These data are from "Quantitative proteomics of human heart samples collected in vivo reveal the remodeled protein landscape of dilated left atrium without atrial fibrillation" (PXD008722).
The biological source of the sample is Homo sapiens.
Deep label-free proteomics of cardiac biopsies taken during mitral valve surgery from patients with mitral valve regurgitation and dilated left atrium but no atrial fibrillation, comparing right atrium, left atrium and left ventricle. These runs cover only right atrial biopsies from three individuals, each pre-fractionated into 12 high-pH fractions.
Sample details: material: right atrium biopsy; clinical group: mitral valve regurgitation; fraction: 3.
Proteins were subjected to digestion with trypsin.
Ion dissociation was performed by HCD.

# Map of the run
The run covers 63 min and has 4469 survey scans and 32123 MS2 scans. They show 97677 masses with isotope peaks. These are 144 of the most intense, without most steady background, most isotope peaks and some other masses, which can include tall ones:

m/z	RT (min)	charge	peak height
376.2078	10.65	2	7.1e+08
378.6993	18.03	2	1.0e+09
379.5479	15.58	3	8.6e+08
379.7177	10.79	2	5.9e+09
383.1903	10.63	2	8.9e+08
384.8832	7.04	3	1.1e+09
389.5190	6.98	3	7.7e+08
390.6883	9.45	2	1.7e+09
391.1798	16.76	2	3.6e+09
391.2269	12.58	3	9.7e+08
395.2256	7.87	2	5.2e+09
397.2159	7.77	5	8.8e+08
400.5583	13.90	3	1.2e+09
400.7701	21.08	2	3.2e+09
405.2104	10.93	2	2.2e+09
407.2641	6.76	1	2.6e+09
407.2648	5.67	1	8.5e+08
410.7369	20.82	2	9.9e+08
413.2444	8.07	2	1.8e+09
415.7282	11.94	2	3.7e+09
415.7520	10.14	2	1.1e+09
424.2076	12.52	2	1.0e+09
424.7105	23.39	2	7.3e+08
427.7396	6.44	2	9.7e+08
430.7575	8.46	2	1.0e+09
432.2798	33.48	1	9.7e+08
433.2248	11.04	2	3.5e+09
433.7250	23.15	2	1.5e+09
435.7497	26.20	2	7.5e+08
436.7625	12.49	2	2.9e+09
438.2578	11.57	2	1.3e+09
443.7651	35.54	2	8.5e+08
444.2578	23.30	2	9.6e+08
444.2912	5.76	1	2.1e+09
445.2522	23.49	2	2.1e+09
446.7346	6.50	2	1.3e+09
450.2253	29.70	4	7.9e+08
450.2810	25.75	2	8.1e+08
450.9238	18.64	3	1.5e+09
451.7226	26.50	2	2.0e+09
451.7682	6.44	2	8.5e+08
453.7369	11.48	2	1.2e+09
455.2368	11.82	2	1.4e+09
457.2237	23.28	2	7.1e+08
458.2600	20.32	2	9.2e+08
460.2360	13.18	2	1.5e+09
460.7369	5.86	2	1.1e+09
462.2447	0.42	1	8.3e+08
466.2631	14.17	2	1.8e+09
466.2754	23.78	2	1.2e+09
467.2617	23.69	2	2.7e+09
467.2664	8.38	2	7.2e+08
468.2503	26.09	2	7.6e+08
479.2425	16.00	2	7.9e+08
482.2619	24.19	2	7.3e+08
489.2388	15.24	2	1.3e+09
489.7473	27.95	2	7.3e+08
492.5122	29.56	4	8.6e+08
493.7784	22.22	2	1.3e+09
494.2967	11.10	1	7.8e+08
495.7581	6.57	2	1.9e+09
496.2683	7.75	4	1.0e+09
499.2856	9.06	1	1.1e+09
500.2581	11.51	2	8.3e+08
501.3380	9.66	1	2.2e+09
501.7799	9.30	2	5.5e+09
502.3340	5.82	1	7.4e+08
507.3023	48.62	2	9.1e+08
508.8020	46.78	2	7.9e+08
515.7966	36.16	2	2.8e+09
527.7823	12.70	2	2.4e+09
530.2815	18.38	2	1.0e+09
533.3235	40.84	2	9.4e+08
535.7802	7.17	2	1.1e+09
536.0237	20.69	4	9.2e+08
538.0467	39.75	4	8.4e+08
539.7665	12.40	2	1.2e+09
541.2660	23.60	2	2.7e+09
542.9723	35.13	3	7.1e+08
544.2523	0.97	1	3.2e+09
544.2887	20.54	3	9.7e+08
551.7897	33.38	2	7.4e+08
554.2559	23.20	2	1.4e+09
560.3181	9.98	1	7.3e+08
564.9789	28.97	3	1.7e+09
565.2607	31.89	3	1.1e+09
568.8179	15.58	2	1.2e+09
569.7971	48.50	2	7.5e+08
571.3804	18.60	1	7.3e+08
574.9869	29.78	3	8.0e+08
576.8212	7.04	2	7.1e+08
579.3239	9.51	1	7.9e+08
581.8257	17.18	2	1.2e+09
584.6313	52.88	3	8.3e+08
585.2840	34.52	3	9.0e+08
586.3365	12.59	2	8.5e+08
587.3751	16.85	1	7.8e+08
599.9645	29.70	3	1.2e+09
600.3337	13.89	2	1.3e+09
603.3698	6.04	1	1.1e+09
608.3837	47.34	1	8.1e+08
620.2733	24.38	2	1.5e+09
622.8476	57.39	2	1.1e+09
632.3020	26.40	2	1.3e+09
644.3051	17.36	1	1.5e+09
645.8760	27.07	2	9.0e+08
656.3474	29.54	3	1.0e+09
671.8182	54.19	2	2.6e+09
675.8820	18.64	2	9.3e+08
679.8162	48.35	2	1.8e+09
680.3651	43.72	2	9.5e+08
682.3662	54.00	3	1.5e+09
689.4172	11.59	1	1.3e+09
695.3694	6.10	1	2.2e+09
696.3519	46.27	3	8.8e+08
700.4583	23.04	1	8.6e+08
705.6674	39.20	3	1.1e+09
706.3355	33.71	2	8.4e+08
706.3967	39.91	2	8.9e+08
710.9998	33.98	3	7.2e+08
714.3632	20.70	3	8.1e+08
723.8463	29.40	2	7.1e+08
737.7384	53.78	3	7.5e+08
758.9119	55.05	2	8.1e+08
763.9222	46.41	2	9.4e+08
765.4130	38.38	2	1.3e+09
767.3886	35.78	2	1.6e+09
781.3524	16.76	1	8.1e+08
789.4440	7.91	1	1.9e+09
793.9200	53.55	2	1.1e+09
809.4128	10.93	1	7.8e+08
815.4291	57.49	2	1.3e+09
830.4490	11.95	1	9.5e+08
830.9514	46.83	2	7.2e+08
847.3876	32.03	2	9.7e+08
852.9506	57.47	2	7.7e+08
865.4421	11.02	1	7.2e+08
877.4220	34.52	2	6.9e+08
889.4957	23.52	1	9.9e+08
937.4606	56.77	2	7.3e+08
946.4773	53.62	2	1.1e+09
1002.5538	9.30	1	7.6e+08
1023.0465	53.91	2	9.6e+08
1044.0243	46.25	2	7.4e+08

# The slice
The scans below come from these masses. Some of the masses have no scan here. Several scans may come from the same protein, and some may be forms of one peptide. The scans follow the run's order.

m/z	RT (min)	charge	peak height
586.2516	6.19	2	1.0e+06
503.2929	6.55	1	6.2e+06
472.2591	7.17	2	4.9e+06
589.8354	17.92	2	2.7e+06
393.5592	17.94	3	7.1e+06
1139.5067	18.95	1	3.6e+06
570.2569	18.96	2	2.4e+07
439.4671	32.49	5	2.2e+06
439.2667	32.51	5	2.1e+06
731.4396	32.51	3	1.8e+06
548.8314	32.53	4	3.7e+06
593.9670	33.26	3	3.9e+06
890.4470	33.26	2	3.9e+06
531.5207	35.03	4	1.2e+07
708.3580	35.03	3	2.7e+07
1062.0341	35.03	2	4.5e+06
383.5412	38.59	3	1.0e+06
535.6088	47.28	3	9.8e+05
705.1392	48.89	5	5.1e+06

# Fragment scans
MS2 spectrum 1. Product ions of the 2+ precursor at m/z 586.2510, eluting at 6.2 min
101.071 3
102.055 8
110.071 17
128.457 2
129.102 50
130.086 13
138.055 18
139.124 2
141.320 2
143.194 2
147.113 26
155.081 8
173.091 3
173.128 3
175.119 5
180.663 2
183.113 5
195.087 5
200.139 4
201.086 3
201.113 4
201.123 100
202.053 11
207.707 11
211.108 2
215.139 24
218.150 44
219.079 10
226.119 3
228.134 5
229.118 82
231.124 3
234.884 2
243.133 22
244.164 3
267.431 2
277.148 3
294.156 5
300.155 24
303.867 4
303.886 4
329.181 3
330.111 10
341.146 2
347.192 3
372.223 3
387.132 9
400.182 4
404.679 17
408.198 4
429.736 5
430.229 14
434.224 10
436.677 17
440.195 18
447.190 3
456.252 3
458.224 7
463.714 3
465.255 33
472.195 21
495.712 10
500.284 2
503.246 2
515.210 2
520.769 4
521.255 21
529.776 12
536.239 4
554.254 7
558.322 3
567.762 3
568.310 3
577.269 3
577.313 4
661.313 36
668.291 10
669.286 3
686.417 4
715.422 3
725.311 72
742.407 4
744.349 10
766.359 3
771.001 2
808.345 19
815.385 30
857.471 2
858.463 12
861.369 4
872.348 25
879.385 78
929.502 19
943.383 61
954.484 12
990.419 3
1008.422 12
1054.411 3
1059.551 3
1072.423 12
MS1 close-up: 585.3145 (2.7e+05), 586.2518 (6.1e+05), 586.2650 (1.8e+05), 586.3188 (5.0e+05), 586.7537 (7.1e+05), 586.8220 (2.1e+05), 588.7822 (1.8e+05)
Peak labels:
102.055: imm. E
129.102: y1-H2O
130.086: y1-NH3
147.113: y1
173.091: EA-CO internal
200.139: y2-H2O
201.086: EA internal
201.123: a2
211.108: b2-H2O
218.150: y2
219.079: AM(ox) internal
229.118: b2
300.155: b3
329.181: y3-H2O
347.192: y3
404.679: y8-CH4SO++
434.224: y4
436.677: y8++
440.195: y9-CH4SO++
447.190: b4
472.195: y9++
503.246: y5-H2O
521.255: y5
554.254: precursor-CH4SO++
661.313: y7-CH4SO
668.291: y6
725.311: y7
808.345: y8-CH4SO
872.348: y8
879.385: y9-CH4SO
943.383: y9
1008.422: y10-CH4SO
1054.411: y10-H2O
1072.423: y10
Leading candidate: VEAM(ox)GM(ox)SSEAK
Match confidence: 0.99
Close rivals: none
Probably mixed in: LEAGDKKPDAK (2+, m/z 586.32): b2 243.133, y4 430.229, y5 558.322, y6 686.417, b7 742.407, y8 858.463, y9 929.502, b9 954.484

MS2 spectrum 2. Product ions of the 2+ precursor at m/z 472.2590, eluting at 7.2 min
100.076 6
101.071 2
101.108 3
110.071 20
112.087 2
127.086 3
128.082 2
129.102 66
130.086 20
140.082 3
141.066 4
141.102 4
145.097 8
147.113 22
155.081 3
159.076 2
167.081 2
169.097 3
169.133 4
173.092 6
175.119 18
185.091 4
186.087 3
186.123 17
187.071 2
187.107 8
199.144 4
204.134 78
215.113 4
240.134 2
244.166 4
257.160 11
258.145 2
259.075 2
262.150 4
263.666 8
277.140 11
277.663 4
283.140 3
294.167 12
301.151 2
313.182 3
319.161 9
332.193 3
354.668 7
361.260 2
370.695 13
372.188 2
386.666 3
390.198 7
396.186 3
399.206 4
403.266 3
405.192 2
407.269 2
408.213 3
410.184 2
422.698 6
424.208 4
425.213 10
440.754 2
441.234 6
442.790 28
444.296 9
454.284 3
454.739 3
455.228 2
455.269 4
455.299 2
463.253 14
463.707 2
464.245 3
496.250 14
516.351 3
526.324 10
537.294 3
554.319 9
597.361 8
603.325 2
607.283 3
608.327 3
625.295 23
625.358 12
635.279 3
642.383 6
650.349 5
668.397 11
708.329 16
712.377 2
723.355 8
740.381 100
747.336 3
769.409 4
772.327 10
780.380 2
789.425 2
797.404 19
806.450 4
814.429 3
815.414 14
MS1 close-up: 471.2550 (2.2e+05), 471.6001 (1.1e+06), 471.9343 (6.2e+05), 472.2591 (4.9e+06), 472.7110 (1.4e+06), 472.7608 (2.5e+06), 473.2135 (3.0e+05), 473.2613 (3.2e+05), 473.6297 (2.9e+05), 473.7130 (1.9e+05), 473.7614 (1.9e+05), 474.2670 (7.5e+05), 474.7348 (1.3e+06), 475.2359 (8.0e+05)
Peak labels:
101.108: imm. K
110.071: imm. H
112.087: imm. R-NH3
129.102: y1-H2O
130.086: y1-NH3
147.113: y1
159.076: AD-CO internal
186.123: y2-H2O
187.071: AD internal
187.107: y2-NH3
204.134: y2
277.140: b2-NH3
277.663: b4++
294.167: b2
301.151: y3-H2O
313.182: b5++
319.161: y3
370.695: b6++
372.188: y4-H2O
390.198: y4
399.206: b7++
424.208: b3-NH3
441.234: b3
463.253: precursor-H2O++
526.324: a4
537.294: b4-NH3
554.319: b4
597.361: a5
608.327: b5-NH3
625.358: b5
650.349: y6
723.355: b6-NH3
740.381: b6
769.409: a7
780.380: b7-NH3
789.425: y7-NH3
797.404: b7
806.450: y7
Leading candidate: HRFIADGK
Match confidence: 0.99
Close rivals: none
Probably mixed in: ATM(ox)EAYSR (2+, m/z 472.71): b2 173.092, y1 175.119, y2 262.150, y3 425.213, y4 496.250, y5 625.295, y6 772.327

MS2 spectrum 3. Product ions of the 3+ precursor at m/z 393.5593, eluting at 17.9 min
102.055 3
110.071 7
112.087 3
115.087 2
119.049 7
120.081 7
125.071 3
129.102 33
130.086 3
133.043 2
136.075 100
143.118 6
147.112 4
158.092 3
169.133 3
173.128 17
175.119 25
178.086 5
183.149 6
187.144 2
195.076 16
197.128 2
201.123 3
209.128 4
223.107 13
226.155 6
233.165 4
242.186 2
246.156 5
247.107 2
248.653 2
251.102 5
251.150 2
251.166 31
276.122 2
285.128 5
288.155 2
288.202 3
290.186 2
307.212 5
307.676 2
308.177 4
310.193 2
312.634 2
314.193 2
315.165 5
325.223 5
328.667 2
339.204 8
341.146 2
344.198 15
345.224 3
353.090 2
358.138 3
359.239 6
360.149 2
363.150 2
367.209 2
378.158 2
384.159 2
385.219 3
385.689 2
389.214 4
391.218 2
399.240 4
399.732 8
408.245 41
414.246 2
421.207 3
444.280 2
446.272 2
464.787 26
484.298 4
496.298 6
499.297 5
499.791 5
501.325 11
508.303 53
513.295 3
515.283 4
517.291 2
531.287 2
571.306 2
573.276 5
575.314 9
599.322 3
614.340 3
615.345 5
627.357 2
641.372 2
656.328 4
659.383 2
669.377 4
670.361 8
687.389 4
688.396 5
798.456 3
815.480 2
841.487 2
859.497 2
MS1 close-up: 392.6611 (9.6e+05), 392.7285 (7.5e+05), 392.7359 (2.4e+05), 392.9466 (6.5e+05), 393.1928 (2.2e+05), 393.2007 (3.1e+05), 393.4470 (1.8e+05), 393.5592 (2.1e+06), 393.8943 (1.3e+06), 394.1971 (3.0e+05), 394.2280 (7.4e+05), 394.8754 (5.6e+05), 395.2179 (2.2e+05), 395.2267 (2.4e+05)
Peak labels:
112.087: imm. R-NH3
136.075: imm. Y
158.092: y1-NH3
173.128: SI-CO internal
175.119: y1
201.123: SI internal
223.107: a2
242.186: IK internal
251.102: b2
251.166: y4++
310.193: y8+++
314.193: y2-NH3
315.165: KAD internal
339.204: y9+++
344.198: y6++
399.240: y7-H2O++
399.732: y7-NH3++
408.245: y7++
464.787: y8++
484.298: y4-NH3
499.297: y9-H2O++
499.791: y9-NH3++
501.325: y4
508.303: y9++
599.322: y5-NH3
669.377: y6-H2O
670.361: y6-NH3
687.389: y6
798.456: y7-NH3
815.480: y7
Leading candidate: YSIKADGLRR
Match confidence: 0.99
Close rivals: none

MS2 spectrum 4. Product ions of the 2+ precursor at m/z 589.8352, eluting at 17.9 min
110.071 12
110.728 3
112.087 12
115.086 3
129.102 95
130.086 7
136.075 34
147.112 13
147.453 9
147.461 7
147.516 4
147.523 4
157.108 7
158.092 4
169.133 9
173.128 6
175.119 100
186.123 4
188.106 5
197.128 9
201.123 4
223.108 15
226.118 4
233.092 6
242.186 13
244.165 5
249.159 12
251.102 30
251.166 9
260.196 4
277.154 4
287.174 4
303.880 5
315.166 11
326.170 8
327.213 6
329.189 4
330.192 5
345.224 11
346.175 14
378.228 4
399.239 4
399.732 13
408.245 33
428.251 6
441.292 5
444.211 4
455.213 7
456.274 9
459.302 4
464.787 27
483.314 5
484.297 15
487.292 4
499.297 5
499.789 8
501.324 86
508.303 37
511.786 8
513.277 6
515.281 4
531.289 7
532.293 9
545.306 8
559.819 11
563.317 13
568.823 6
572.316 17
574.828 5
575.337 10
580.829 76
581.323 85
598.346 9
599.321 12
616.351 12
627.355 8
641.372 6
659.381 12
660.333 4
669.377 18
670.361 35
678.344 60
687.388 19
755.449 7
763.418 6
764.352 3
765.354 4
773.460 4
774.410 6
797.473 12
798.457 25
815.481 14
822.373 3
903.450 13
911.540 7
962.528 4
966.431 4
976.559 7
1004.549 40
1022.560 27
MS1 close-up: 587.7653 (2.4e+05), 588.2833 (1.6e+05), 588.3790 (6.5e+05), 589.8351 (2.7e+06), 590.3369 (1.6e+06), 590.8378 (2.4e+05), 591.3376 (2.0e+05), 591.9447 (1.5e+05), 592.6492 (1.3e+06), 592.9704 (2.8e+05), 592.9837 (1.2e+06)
Same neutral mass as scan 3, at another charge and at about the same time. Recurring here: that scan's b2, y1, y4, y6, y7, y7++, y8++ and y9++.
Peak labels:
112.087: imm. R-NH3
136.075: imm. Y
157.108: y1-H2O
158.092: y1-NH3
173.128: SI-CO internal
175.119: y1
201.123: SI internal
223.108: a2
233.092: b2-H2O
242.186: IK internal
251.102: b2
315.166: KAD internal
327.213: GLR internal
346.175: b3-H2O
399.239: y7-H2O++
399.732: y7-NH3++
408.245: y7++
428.251: IKAD internal
456.274: y8-NH3++
464.787: y8++
483.314: y4-H2O
484.297: y4-NH3
499.297: y9-H2O++
499.789: y9-NH3++
501.324: y4
508.303: y9++
545.306: b5-H2O
563.317: b5
580.829: precursor-H2O++
581.323: precursor-NH3++
598.346: y5-H2O
599.321: y5-NH3
616.351: y5
660.333: b6-H2O
669.377: y6-H2O
670.361: y6-NH3
678.344: b6
687.388: y6
797.473: y7-H2O
798.457: y7-NH3
815.481: y7
911.540: y8-NH3
976.559: a9
1004.549: b9
Leading candidate: YSIKADGLRR
Match confidence: 0.99
Close rivals: none

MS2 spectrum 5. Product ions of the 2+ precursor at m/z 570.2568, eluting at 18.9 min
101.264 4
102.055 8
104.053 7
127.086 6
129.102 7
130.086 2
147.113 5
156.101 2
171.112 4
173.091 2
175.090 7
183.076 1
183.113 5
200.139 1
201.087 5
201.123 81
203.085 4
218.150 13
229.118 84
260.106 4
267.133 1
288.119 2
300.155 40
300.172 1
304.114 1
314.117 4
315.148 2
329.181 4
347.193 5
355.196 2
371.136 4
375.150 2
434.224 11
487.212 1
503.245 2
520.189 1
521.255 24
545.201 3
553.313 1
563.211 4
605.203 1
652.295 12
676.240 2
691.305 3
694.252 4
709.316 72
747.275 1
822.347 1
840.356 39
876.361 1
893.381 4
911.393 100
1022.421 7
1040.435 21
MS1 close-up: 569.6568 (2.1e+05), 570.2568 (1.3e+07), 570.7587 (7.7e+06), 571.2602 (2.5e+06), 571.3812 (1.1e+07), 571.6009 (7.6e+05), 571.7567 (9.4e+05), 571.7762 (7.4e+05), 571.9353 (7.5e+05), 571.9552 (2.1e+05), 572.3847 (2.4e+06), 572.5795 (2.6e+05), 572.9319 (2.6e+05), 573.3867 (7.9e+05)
Compared with scan 1, the neutral mass is about 31.99 Da lighter. Shared peaks include that scan's b2, b3, y1, y2, y3, y4 and y5. Shifted by that mass: scan 1's y8 to 840.356, y9 to 911.393, y10 to 1040.435.
Peak labels:
102.055: imm. E
104.053: imm. M
129.102: y1-H2O
130.086: y1-NH3
147.113: y1
173.091: EA-CO internal
175.090: AM-CO internal
183.076: EA-H2O internal
200.139: y2-H2O
201.087: EA internal
201.123: a2
203.085: AM internal
218.150: y2
229.118: b2
260.106: AMG internal
288.119: SEA internal
300.155: b3
304.114: SSE internal
329.181: y3-H2O
347.193: y3
375.150: SSEA internal
434.224: y4
503.245: y5-H2O
521.255: y5
652.295: y6
691.305: y7-H2O
709.316: y7
822.347: y8-H2O
840.356: y8
893.381: y9-H2O
911.393: y9
1022.421: y10-H2O
1040.435: y10
Leading candidate: VEAMGMSSEAK
Match confidence: 0.99
Close rivals: none

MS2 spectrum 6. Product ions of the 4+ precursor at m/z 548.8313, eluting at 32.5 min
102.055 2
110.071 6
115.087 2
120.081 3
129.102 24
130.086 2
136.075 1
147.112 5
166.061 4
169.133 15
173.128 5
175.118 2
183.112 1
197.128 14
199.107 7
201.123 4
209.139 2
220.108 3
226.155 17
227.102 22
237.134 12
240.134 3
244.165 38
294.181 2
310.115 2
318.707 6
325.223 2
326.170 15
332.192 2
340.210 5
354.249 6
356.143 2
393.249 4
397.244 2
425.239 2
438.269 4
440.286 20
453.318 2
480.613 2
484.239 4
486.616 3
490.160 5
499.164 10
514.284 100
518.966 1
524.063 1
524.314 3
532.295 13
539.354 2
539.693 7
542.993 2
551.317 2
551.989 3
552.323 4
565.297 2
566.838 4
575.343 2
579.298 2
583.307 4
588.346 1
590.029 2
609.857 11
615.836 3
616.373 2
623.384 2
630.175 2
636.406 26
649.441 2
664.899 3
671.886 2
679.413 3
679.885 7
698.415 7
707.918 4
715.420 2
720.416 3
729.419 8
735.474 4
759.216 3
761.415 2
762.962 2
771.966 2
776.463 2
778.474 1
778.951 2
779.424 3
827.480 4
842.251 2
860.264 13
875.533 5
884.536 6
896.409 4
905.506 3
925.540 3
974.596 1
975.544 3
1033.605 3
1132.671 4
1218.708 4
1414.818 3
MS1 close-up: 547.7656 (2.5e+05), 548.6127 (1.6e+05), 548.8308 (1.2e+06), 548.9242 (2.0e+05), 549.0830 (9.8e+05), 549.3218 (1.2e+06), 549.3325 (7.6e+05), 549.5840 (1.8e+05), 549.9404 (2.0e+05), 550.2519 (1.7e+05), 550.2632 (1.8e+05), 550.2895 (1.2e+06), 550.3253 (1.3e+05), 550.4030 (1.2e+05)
Peak labels:
102.055: imm. E
129.102: y1-H2O
130.086: y1-NH3
147.112: y1
169.133: a2
197.128: b2
226.155: y2-H2O
244.165: y2
294.181: PVP internal
318.707: y6++
325.223: y3-H2O
326.170: b3
354.249: PKK internal
356.143: PEE internal
393.249: VPVP internal
397.244: a4
425.239: b4
438.269: b8++
440.286: y4
453.318: VPKK internal
484.239: PEEK internal
486.616: b13+++
524.063: y19++++
524.314: y19++++ iso1
539.354: y5
551.317: PEVPK internal
551.989: b15+++
552.323: y10-H2O++
583.307: PEEKV internal
590.029: y16+++
609.857: y11++
636.406: y6
679.413: PEVPKK internal
698.415: y19+++
707.918: y13++
720.416: b13-H2O++
729.419: b13++
735.474: y7
762.962: y14-H2O++
771.966: y14++
778.474: b7
778.951: b14++
827.480: b15++
875.533: b8
884.536: y16++
925.540: b17++
974.596: b9
1218.708: y11
1414.818: y13
Leading candidate: VPEVPKKPVPEEKVPVPVPK
Match confidence: 0.99
Close rivals: none

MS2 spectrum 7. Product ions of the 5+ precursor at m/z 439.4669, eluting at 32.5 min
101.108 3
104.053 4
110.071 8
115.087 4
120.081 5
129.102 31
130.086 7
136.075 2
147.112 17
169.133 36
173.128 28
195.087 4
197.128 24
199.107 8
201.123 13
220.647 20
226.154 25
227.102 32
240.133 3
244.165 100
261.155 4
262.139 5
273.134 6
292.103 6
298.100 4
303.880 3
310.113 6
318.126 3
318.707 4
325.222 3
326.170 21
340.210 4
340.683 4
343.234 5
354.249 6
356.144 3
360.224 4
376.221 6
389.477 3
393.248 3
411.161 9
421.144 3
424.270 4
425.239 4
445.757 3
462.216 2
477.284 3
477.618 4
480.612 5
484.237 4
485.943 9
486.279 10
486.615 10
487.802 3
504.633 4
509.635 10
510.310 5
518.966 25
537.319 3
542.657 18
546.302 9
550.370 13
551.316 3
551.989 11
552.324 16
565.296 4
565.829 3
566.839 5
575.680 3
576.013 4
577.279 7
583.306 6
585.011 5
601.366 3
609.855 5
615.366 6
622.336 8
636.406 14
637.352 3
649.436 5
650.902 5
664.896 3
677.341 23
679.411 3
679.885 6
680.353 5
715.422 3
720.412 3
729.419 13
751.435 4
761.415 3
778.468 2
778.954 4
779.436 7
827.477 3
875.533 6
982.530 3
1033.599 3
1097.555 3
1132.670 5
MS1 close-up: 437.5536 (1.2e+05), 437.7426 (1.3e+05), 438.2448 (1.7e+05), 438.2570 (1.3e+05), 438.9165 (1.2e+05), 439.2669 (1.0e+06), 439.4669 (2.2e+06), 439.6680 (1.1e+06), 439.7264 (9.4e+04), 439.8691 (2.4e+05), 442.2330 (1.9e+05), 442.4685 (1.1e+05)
Peak labels:
101.108: imm. K
129.102: y1-H2O
130.086: y1-NH3
147.112: y1
169.133: a2
197.128: b2
220.647: y4++
226.154: y2-H2O
244.165: y2
318.707: y6++
325.222: y3-H2O
326.170: b3
343.234: y3
354.249: PKK internal
356.144: PEE internal
393.248: VPVP internal
425.239: b4
484.237: PEEK internal
486.615: b13+++
487.802: b9++
550.370: PKKPV internal
551.316: PEVPK internal
551.989: b15+++
552.324: y10-H2O++
583.306: PEEKV internal
585.011: b16+++
609.855: y11++
636.406: y6
679.411: PEVPKK internal
720.412: b13-H2O++
729.419: b13++
778.954: b14++
827.477: b15++
875.533: b8
Leading candidate: VPEVPKKPVPEEKVPVPVPK at M+1
Match confidence: 0.99
Close rivals: none

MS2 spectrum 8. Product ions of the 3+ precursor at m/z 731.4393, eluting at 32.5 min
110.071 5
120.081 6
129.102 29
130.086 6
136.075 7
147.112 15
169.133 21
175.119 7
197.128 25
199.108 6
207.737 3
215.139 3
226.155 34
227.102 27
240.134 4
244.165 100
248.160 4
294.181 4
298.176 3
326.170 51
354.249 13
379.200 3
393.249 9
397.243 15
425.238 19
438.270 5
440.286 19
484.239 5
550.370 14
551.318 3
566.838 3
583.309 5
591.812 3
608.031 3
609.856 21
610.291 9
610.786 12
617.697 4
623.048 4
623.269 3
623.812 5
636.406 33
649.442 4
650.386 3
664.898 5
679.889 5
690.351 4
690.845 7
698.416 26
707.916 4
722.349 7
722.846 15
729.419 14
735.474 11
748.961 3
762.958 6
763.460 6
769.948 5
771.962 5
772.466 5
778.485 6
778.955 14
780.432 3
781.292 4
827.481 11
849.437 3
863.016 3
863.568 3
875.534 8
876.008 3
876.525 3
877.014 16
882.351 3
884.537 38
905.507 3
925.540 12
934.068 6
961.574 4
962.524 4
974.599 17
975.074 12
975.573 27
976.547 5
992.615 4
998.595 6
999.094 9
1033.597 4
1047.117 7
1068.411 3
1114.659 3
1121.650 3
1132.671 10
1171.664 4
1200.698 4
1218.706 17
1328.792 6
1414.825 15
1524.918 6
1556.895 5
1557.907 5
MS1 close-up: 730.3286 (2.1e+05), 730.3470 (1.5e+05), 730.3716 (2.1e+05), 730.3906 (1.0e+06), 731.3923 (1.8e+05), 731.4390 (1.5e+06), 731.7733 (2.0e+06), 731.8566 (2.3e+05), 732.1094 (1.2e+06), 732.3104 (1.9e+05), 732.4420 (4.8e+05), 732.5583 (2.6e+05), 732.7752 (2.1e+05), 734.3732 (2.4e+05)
Same neutral mass as scan 6, in a different charge state and at about the same time. The peaks in common include that scan's y7, y11, y11++, y13, y13++, y14++, y16++ and y19+++.
Peak labels:
129.102: y1-H2O
130.086: y1-NH3
147.112: y1
169.133: a2
197.128: b2
199.108: PE-CO internal
226.155: y2-H2O
227.102: PE internal
244.165: y2
294.181: PVP internal
298.176: a3
326.170: b3
354.249: PKK internal
393.249: VPVP internal
397.243: a4
425.238: b4
438.270: b8++
440.286: y4
484.239: PEEK internal
550.370: PKKPV internal
551.318: PEVPK internal
583.309: PEEKV internal
609.856: y11++
623.048: y17+++
636.406: y6
650.386: b6
698.416: y19+++
707.916: y13++
729.419: b13++
735.474: y7
762.958: y14-H2O++
763.460: y14-H2O++ iso1
769.948: b14-H2O++
771.962: y14++
772.466: y14++ iso1
778.485: b7
778.955: b14++
827.481: b15++
863.568: y8
875.534: b8
877.014: b16++
884.537: y16++
925.540: b17++
934.068: y17++
974.599: b9
975.074: b18++
975.573: b18++ iso1
992.615: y9
998.595: y18++
999.094: y18++ iso1
1047.117: y19++
1121.650: y10
1200.698: b11
1218.706: y11
1414.825: y13
1524.918: y14-H2O
1556.895: b14
1557.907: b14 iso1
Leading candidate: VPEVPKKPVPEEKVPVPVPK
Match confidence: 0.99
Close rivals: none

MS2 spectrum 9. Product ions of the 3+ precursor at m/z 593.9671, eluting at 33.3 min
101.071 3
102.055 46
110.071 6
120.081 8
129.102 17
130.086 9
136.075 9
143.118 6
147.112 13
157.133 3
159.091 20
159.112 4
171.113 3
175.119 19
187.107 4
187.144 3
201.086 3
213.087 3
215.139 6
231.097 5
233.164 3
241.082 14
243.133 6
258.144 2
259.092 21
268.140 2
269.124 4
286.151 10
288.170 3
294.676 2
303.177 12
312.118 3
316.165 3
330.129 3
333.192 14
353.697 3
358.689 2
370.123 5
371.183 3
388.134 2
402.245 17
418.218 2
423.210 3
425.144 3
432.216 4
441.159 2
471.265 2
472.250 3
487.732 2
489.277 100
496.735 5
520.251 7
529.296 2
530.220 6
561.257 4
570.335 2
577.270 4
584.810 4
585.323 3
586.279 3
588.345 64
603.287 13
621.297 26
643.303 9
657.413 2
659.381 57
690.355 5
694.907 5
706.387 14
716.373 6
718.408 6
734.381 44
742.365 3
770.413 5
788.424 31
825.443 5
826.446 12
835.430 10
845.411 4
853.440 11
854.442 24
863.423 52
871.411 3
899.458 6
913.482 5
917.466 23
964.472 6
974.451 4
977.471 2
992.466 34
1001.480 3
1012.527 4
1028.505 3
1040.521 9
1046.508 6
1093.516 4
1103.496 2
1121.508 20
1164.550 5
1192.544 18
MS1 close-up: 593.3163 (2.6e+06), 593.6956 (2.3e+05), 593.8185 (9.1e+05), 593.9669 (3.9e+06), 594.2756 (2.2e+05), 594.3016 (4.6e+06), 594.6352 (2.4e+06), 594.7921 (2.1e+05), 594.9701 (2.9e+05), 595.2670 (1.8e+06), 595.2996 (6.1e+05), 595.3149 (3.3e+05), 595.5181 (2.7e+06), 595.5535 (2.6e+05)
Peak labels:
101.071: imm. Q
102.055: a1
136.075: imm. Y
143.118: AV-CO internal
159.112: VS-CO internal
171.113: AV internal
175.119: y1
187.107: VS internal
187.144: TL-CO internal
201.086: EA internal
215.139: TL internal
231.097: EE-CO internal
241.082: EE-H2O internal
243.133: LE internal
258.144: AVS internal
259.092: EE internal
268.140: b2-H2O
269.124: b2-NH3
286.151: b2
294.676: y5++
303.177: y2
312.118: EEA-H2O internal
330.129: EEA internal
358.689: b6-H2O++
370.123: EEE-H2O internal
388.134: EEE internal
402.245: y3
423.210: b7-H2O++
432.216: b7++
471.265: y4-H2O
472.250: y4-NH3
487.732: b8-H2O++
489.277: y4
496.735: b8++
520.251: b4
561.257: b9++
570.335: y5-H2O
588.345: y5
603.287: b5-H2O
621.297: b5
659.381: y6
706.387: a6
716.373: b6-H2O
734.381: b6
770.413: y7-H2O
788.424: y7
835.430: a7
845.411: b7-H2O
863.423: b7
899.458: y8-H2O
917.466: y8
964.472: a8
974.451: b8-H2O
992.466: b8
1028.505: y9-H2O
1046.508: y9
1093.516: a9
1103.496: b9-H2O
1121.508: b9
1164.550: a10
1192.544: b10
Leading candidate: ERAYTLEEEAVSVQR
Match confidence: 0.99
Close rivals: none

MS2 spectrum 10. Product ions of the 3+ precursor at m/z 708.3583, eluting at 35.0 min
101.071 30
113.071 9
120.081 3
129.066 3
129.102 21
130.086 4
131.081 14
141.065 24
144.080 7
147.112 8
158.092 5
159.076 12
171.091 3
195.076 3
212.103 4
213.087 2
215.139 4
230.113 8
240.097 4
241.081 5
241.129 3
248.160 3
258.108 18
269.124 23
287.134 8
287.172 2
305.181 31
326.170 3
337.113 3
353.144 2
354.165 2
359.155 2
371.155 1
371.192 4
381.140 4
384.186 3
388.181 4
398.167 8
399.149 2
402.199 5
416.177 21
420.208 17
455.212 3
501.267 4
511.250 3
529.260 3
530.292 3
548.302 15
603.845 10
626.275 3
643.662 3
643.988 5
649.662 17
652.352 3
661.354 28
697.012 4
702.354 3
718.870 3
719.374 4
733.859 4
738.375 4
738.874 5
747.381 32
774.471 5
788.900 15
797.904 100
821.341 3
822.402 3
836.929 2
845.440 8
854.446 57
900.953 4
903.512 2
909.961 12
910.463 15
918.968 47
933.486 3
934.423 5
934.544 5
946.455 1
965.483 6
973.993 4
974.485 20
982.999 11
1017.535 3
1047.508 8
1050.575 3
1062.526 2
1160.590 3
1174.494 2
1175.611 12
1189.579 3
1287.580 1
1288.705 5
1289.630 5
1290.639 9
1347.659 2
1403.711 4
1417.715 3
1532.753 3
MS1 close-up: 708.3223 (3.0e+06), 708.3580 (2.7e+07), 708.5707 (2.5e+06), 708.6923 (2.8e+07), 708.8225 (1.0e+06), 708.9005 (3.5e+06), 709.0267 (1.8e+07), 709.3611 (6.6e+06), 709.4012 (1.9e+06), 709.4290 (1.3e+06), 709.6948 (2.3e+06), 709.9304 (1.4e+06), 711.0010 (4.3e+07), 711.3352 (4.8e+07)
Peak labels:
101.071: imm. Q
120.081: imm. F
129.102: y1-H2O
130.086: y1-NH3
131.081: a2
141.065: b2-H2O
147.112: y1
159.076: b2
212.103: TQ-H2O internal
215.139: IT internal
230.113: TQ internal
240.097: QE-H2O internal
248.160: y2
258.108: QE internal
269.124: b3-H2O
287.134: b3
287.172: y3-H2O
305.181: y3
359.155: TQE internal
371.192: QEI internal
388.181: a4
398.167: b4-H2O
399.149: b4-NH3
402.199: y4-H2O
416.177: b4
420.208: y4
501.267: a5
511.250: b5-H2O
529.260: b5
530.292: y5-H2O
548.302: y5
603.845: y10++
652.352: y11-H2O++
661.354: y11++
702.354: precursor-H2O+++
718.870: y12++
719.374: y12++ iso1
738.375: y13-H2O++
738.874: y13-NH3++
747.381: y13++
774.471: y7
788.900: y14-H2O++
797.904: y14++
845.440: y15-H2O++
854.446: y15++
903.512: y8
910.463: y16-NH3++
918.968: y16++
973.993: y17-H2O++
974.485: y17-NH3++
982.999: y17++
1050.575: y9
Leading candidate: GTQEITGDDRFELIKDGTK
Match confidence: 0.99
Close rivals: none

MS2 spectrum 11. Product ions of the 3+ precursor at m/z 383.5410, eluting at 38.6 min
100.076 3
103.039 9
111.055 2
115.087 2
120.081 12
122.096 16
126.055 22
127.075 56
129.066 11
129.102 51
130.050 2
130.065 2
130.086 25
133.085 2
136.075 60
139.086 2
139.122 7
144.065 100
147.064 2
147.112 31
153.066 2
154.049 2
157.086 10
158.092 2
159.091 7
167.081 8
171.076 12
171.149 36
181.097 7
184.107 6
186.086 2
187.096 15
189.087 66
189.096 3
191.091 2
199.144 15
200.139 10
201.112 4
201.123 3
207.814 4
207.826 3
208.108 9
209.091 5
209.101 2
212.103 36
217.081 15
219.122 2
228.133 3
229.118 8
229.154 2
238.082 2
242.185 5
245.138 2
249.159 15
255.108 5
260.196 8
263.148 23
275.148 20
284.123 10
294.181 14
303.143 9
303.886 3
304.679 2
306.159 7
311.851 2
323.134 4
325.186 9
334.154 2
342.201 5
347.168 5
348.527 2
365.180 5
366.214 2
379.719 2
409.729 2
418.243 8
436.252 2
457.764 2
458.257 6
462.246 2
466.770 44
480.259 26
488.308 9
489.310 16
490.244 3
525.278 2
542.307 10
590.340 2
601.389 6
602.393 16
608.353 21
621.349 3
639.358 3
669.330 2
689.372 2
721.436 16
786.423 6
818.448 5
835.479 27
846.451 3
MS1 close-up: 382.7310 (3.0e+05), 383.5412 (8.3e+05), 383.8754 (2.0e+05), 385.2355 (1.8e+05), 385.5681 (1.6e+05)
Peak labels:
120.081: imm. F
129.102: y1-H2O
130.086: y1-NH3
147.112: y1
159.091: imm. W
189.087: a2
217.081: b2
294.181: y2
304.679: y4++
325.186: PNI internal
409.729: y6-NH3++
418.243: y6++
458.257: y7-NH3++
462.246: y3-H2O
466.770: y7++
480.259: y3
542.307: NIKW internal
590.340: y4-H2O
608.353: y4
639.358: PNIKW internal
721.436: y5
786.423: PNIKWF internal
818.448: y6-NH3
835.479: y6
Leading candidate: DTPNIKWFK
Match confidence: 0.99
Close rivals: none

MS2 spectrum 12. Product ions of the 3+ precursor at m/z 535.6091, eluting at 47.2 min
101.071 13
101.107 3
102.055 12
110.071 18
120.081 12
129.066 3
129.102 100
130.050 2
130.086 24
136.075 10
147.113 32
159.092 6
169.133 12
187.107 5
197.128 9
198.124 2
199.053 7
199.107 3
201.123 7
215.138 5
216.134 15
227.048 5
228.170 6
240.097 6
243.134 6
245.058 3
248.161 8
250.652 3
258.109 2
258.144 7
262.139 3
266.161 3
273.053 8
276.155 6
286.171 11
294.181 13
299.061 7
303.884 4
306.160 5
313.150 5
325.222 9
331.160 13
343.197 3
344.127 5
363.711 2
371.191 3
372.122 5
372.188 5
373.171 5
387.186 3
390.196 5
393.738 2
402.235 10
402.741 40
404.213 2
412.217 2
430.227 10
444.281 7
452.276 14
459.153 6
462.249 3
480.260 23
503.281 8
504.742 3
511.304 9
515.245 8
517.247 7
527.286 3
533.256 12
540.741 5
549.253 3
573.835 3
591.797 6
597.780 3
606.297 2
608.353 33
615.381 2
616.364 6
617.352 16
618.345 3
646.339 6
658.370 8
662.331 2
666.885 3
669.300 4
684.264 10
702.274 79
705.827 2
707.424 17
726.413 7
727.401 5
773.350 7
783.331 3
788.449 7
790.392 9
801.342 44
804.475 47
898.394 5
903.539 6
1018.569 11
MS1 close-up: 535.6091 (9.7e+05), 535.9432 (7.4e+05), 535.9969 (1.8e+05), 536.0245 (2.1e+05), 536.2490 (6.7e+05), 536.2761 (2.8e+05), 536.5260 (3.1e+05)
Peak labels:
101.107: imm. K
102.055: imm. E
120.081: imm. F
129.102: y1-H2O
130.086: y1-NH3
147.113: y1
159.092: imm. W
169.133: VP-CO internal
187.107: VS internal
197.128: VP internal
198.124: SK-H2O internal
216.134: SK internal
228.170: VK internal
245.058: a2
273.053: b2
294.181: y2
313.150: SKD-H2O internal
325.222: PVK internal
331.160: SKD internal
343.197: KDV internal
344.127: a3
372.122: b3
402.741: y6++
430.227: VSKD internal
452.276: y7++
459.153: b4
462.249: y3-H2O
480.260: y3
511.304: PVKW internal
573.835: y9++
608.353: y4
617.352: y10++
658.370: y11-NH3++
666.885: y11++
684.264: b6-H2O
702.274: b6
707.424: y5
773.350: a7
783.331: b7-H2O
801.342: b7
804.475: y6
898.394: b8
903.539: y7
1018.569: y8
Leading candidate: C(pyrocam)EVSKDVPVKWFK
Match confidence: 0.75
Close rivals: none

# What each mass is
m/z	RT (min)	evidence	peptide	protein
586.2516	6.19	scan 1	VEAM(ox)GM(ox)SSEAK	TTN
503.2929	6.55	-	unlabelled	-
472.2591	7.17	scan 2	HRFIADGK	TTN
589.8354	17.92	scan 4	YSIKADGLRR	TTN
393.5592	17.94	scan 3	YSIKADGLRR	TTN
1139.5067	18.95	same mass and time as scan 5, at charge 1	VEAMGMSSEAK	TTN
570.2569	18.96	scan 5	VEAMGMSSEAK	TTN
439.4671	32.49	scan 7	VPEVPKKPVPEEKVPVPVPK at M+1	TTN
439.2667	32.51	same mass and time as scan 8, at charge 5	VPEVPKKPVPEEKVPVPVPK	TTN
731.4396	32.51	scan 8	VPEVPKKPVPEEKVPVPVPK	TTN
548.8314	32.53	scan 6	VPEVPKKPVPEEKVPVPVPK	TTN
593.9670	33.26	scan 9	ERAYTLEEEAVSVQR	TTN
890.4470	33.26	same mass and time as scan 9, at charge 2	ERAYTLEEEAVSVQR	TTN
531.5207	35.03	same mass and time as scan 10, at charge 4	GTQEITGDDRFELIKDGTK	TTN
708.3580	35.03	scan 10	GTQEITGDDRFELIKDGTK	TTN
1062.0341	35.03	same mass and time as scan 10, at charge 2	GTQEITGDDRFELIKDGTK	TTN
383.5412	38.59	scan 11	DTPNIKWFK	TTN
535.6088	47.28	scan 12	C(pyrocam)EVSKDVPVKWFK (uncertain)	TTN, if the peptide is right
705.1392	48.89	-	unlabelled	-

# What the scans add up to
- Scans 1, 2, 3, 4, 5, 6, 7, 8, 9, 10 and 11: 7 peptides of Titin (TTN, Q8WZ42). These scans cover residues 10654-10668, 10931-10950, 12091-12098, 12259-12267, 12634-12643, 12802-12820 and 12927-12937 of its 34350 residues. Scan 12 may belong here too.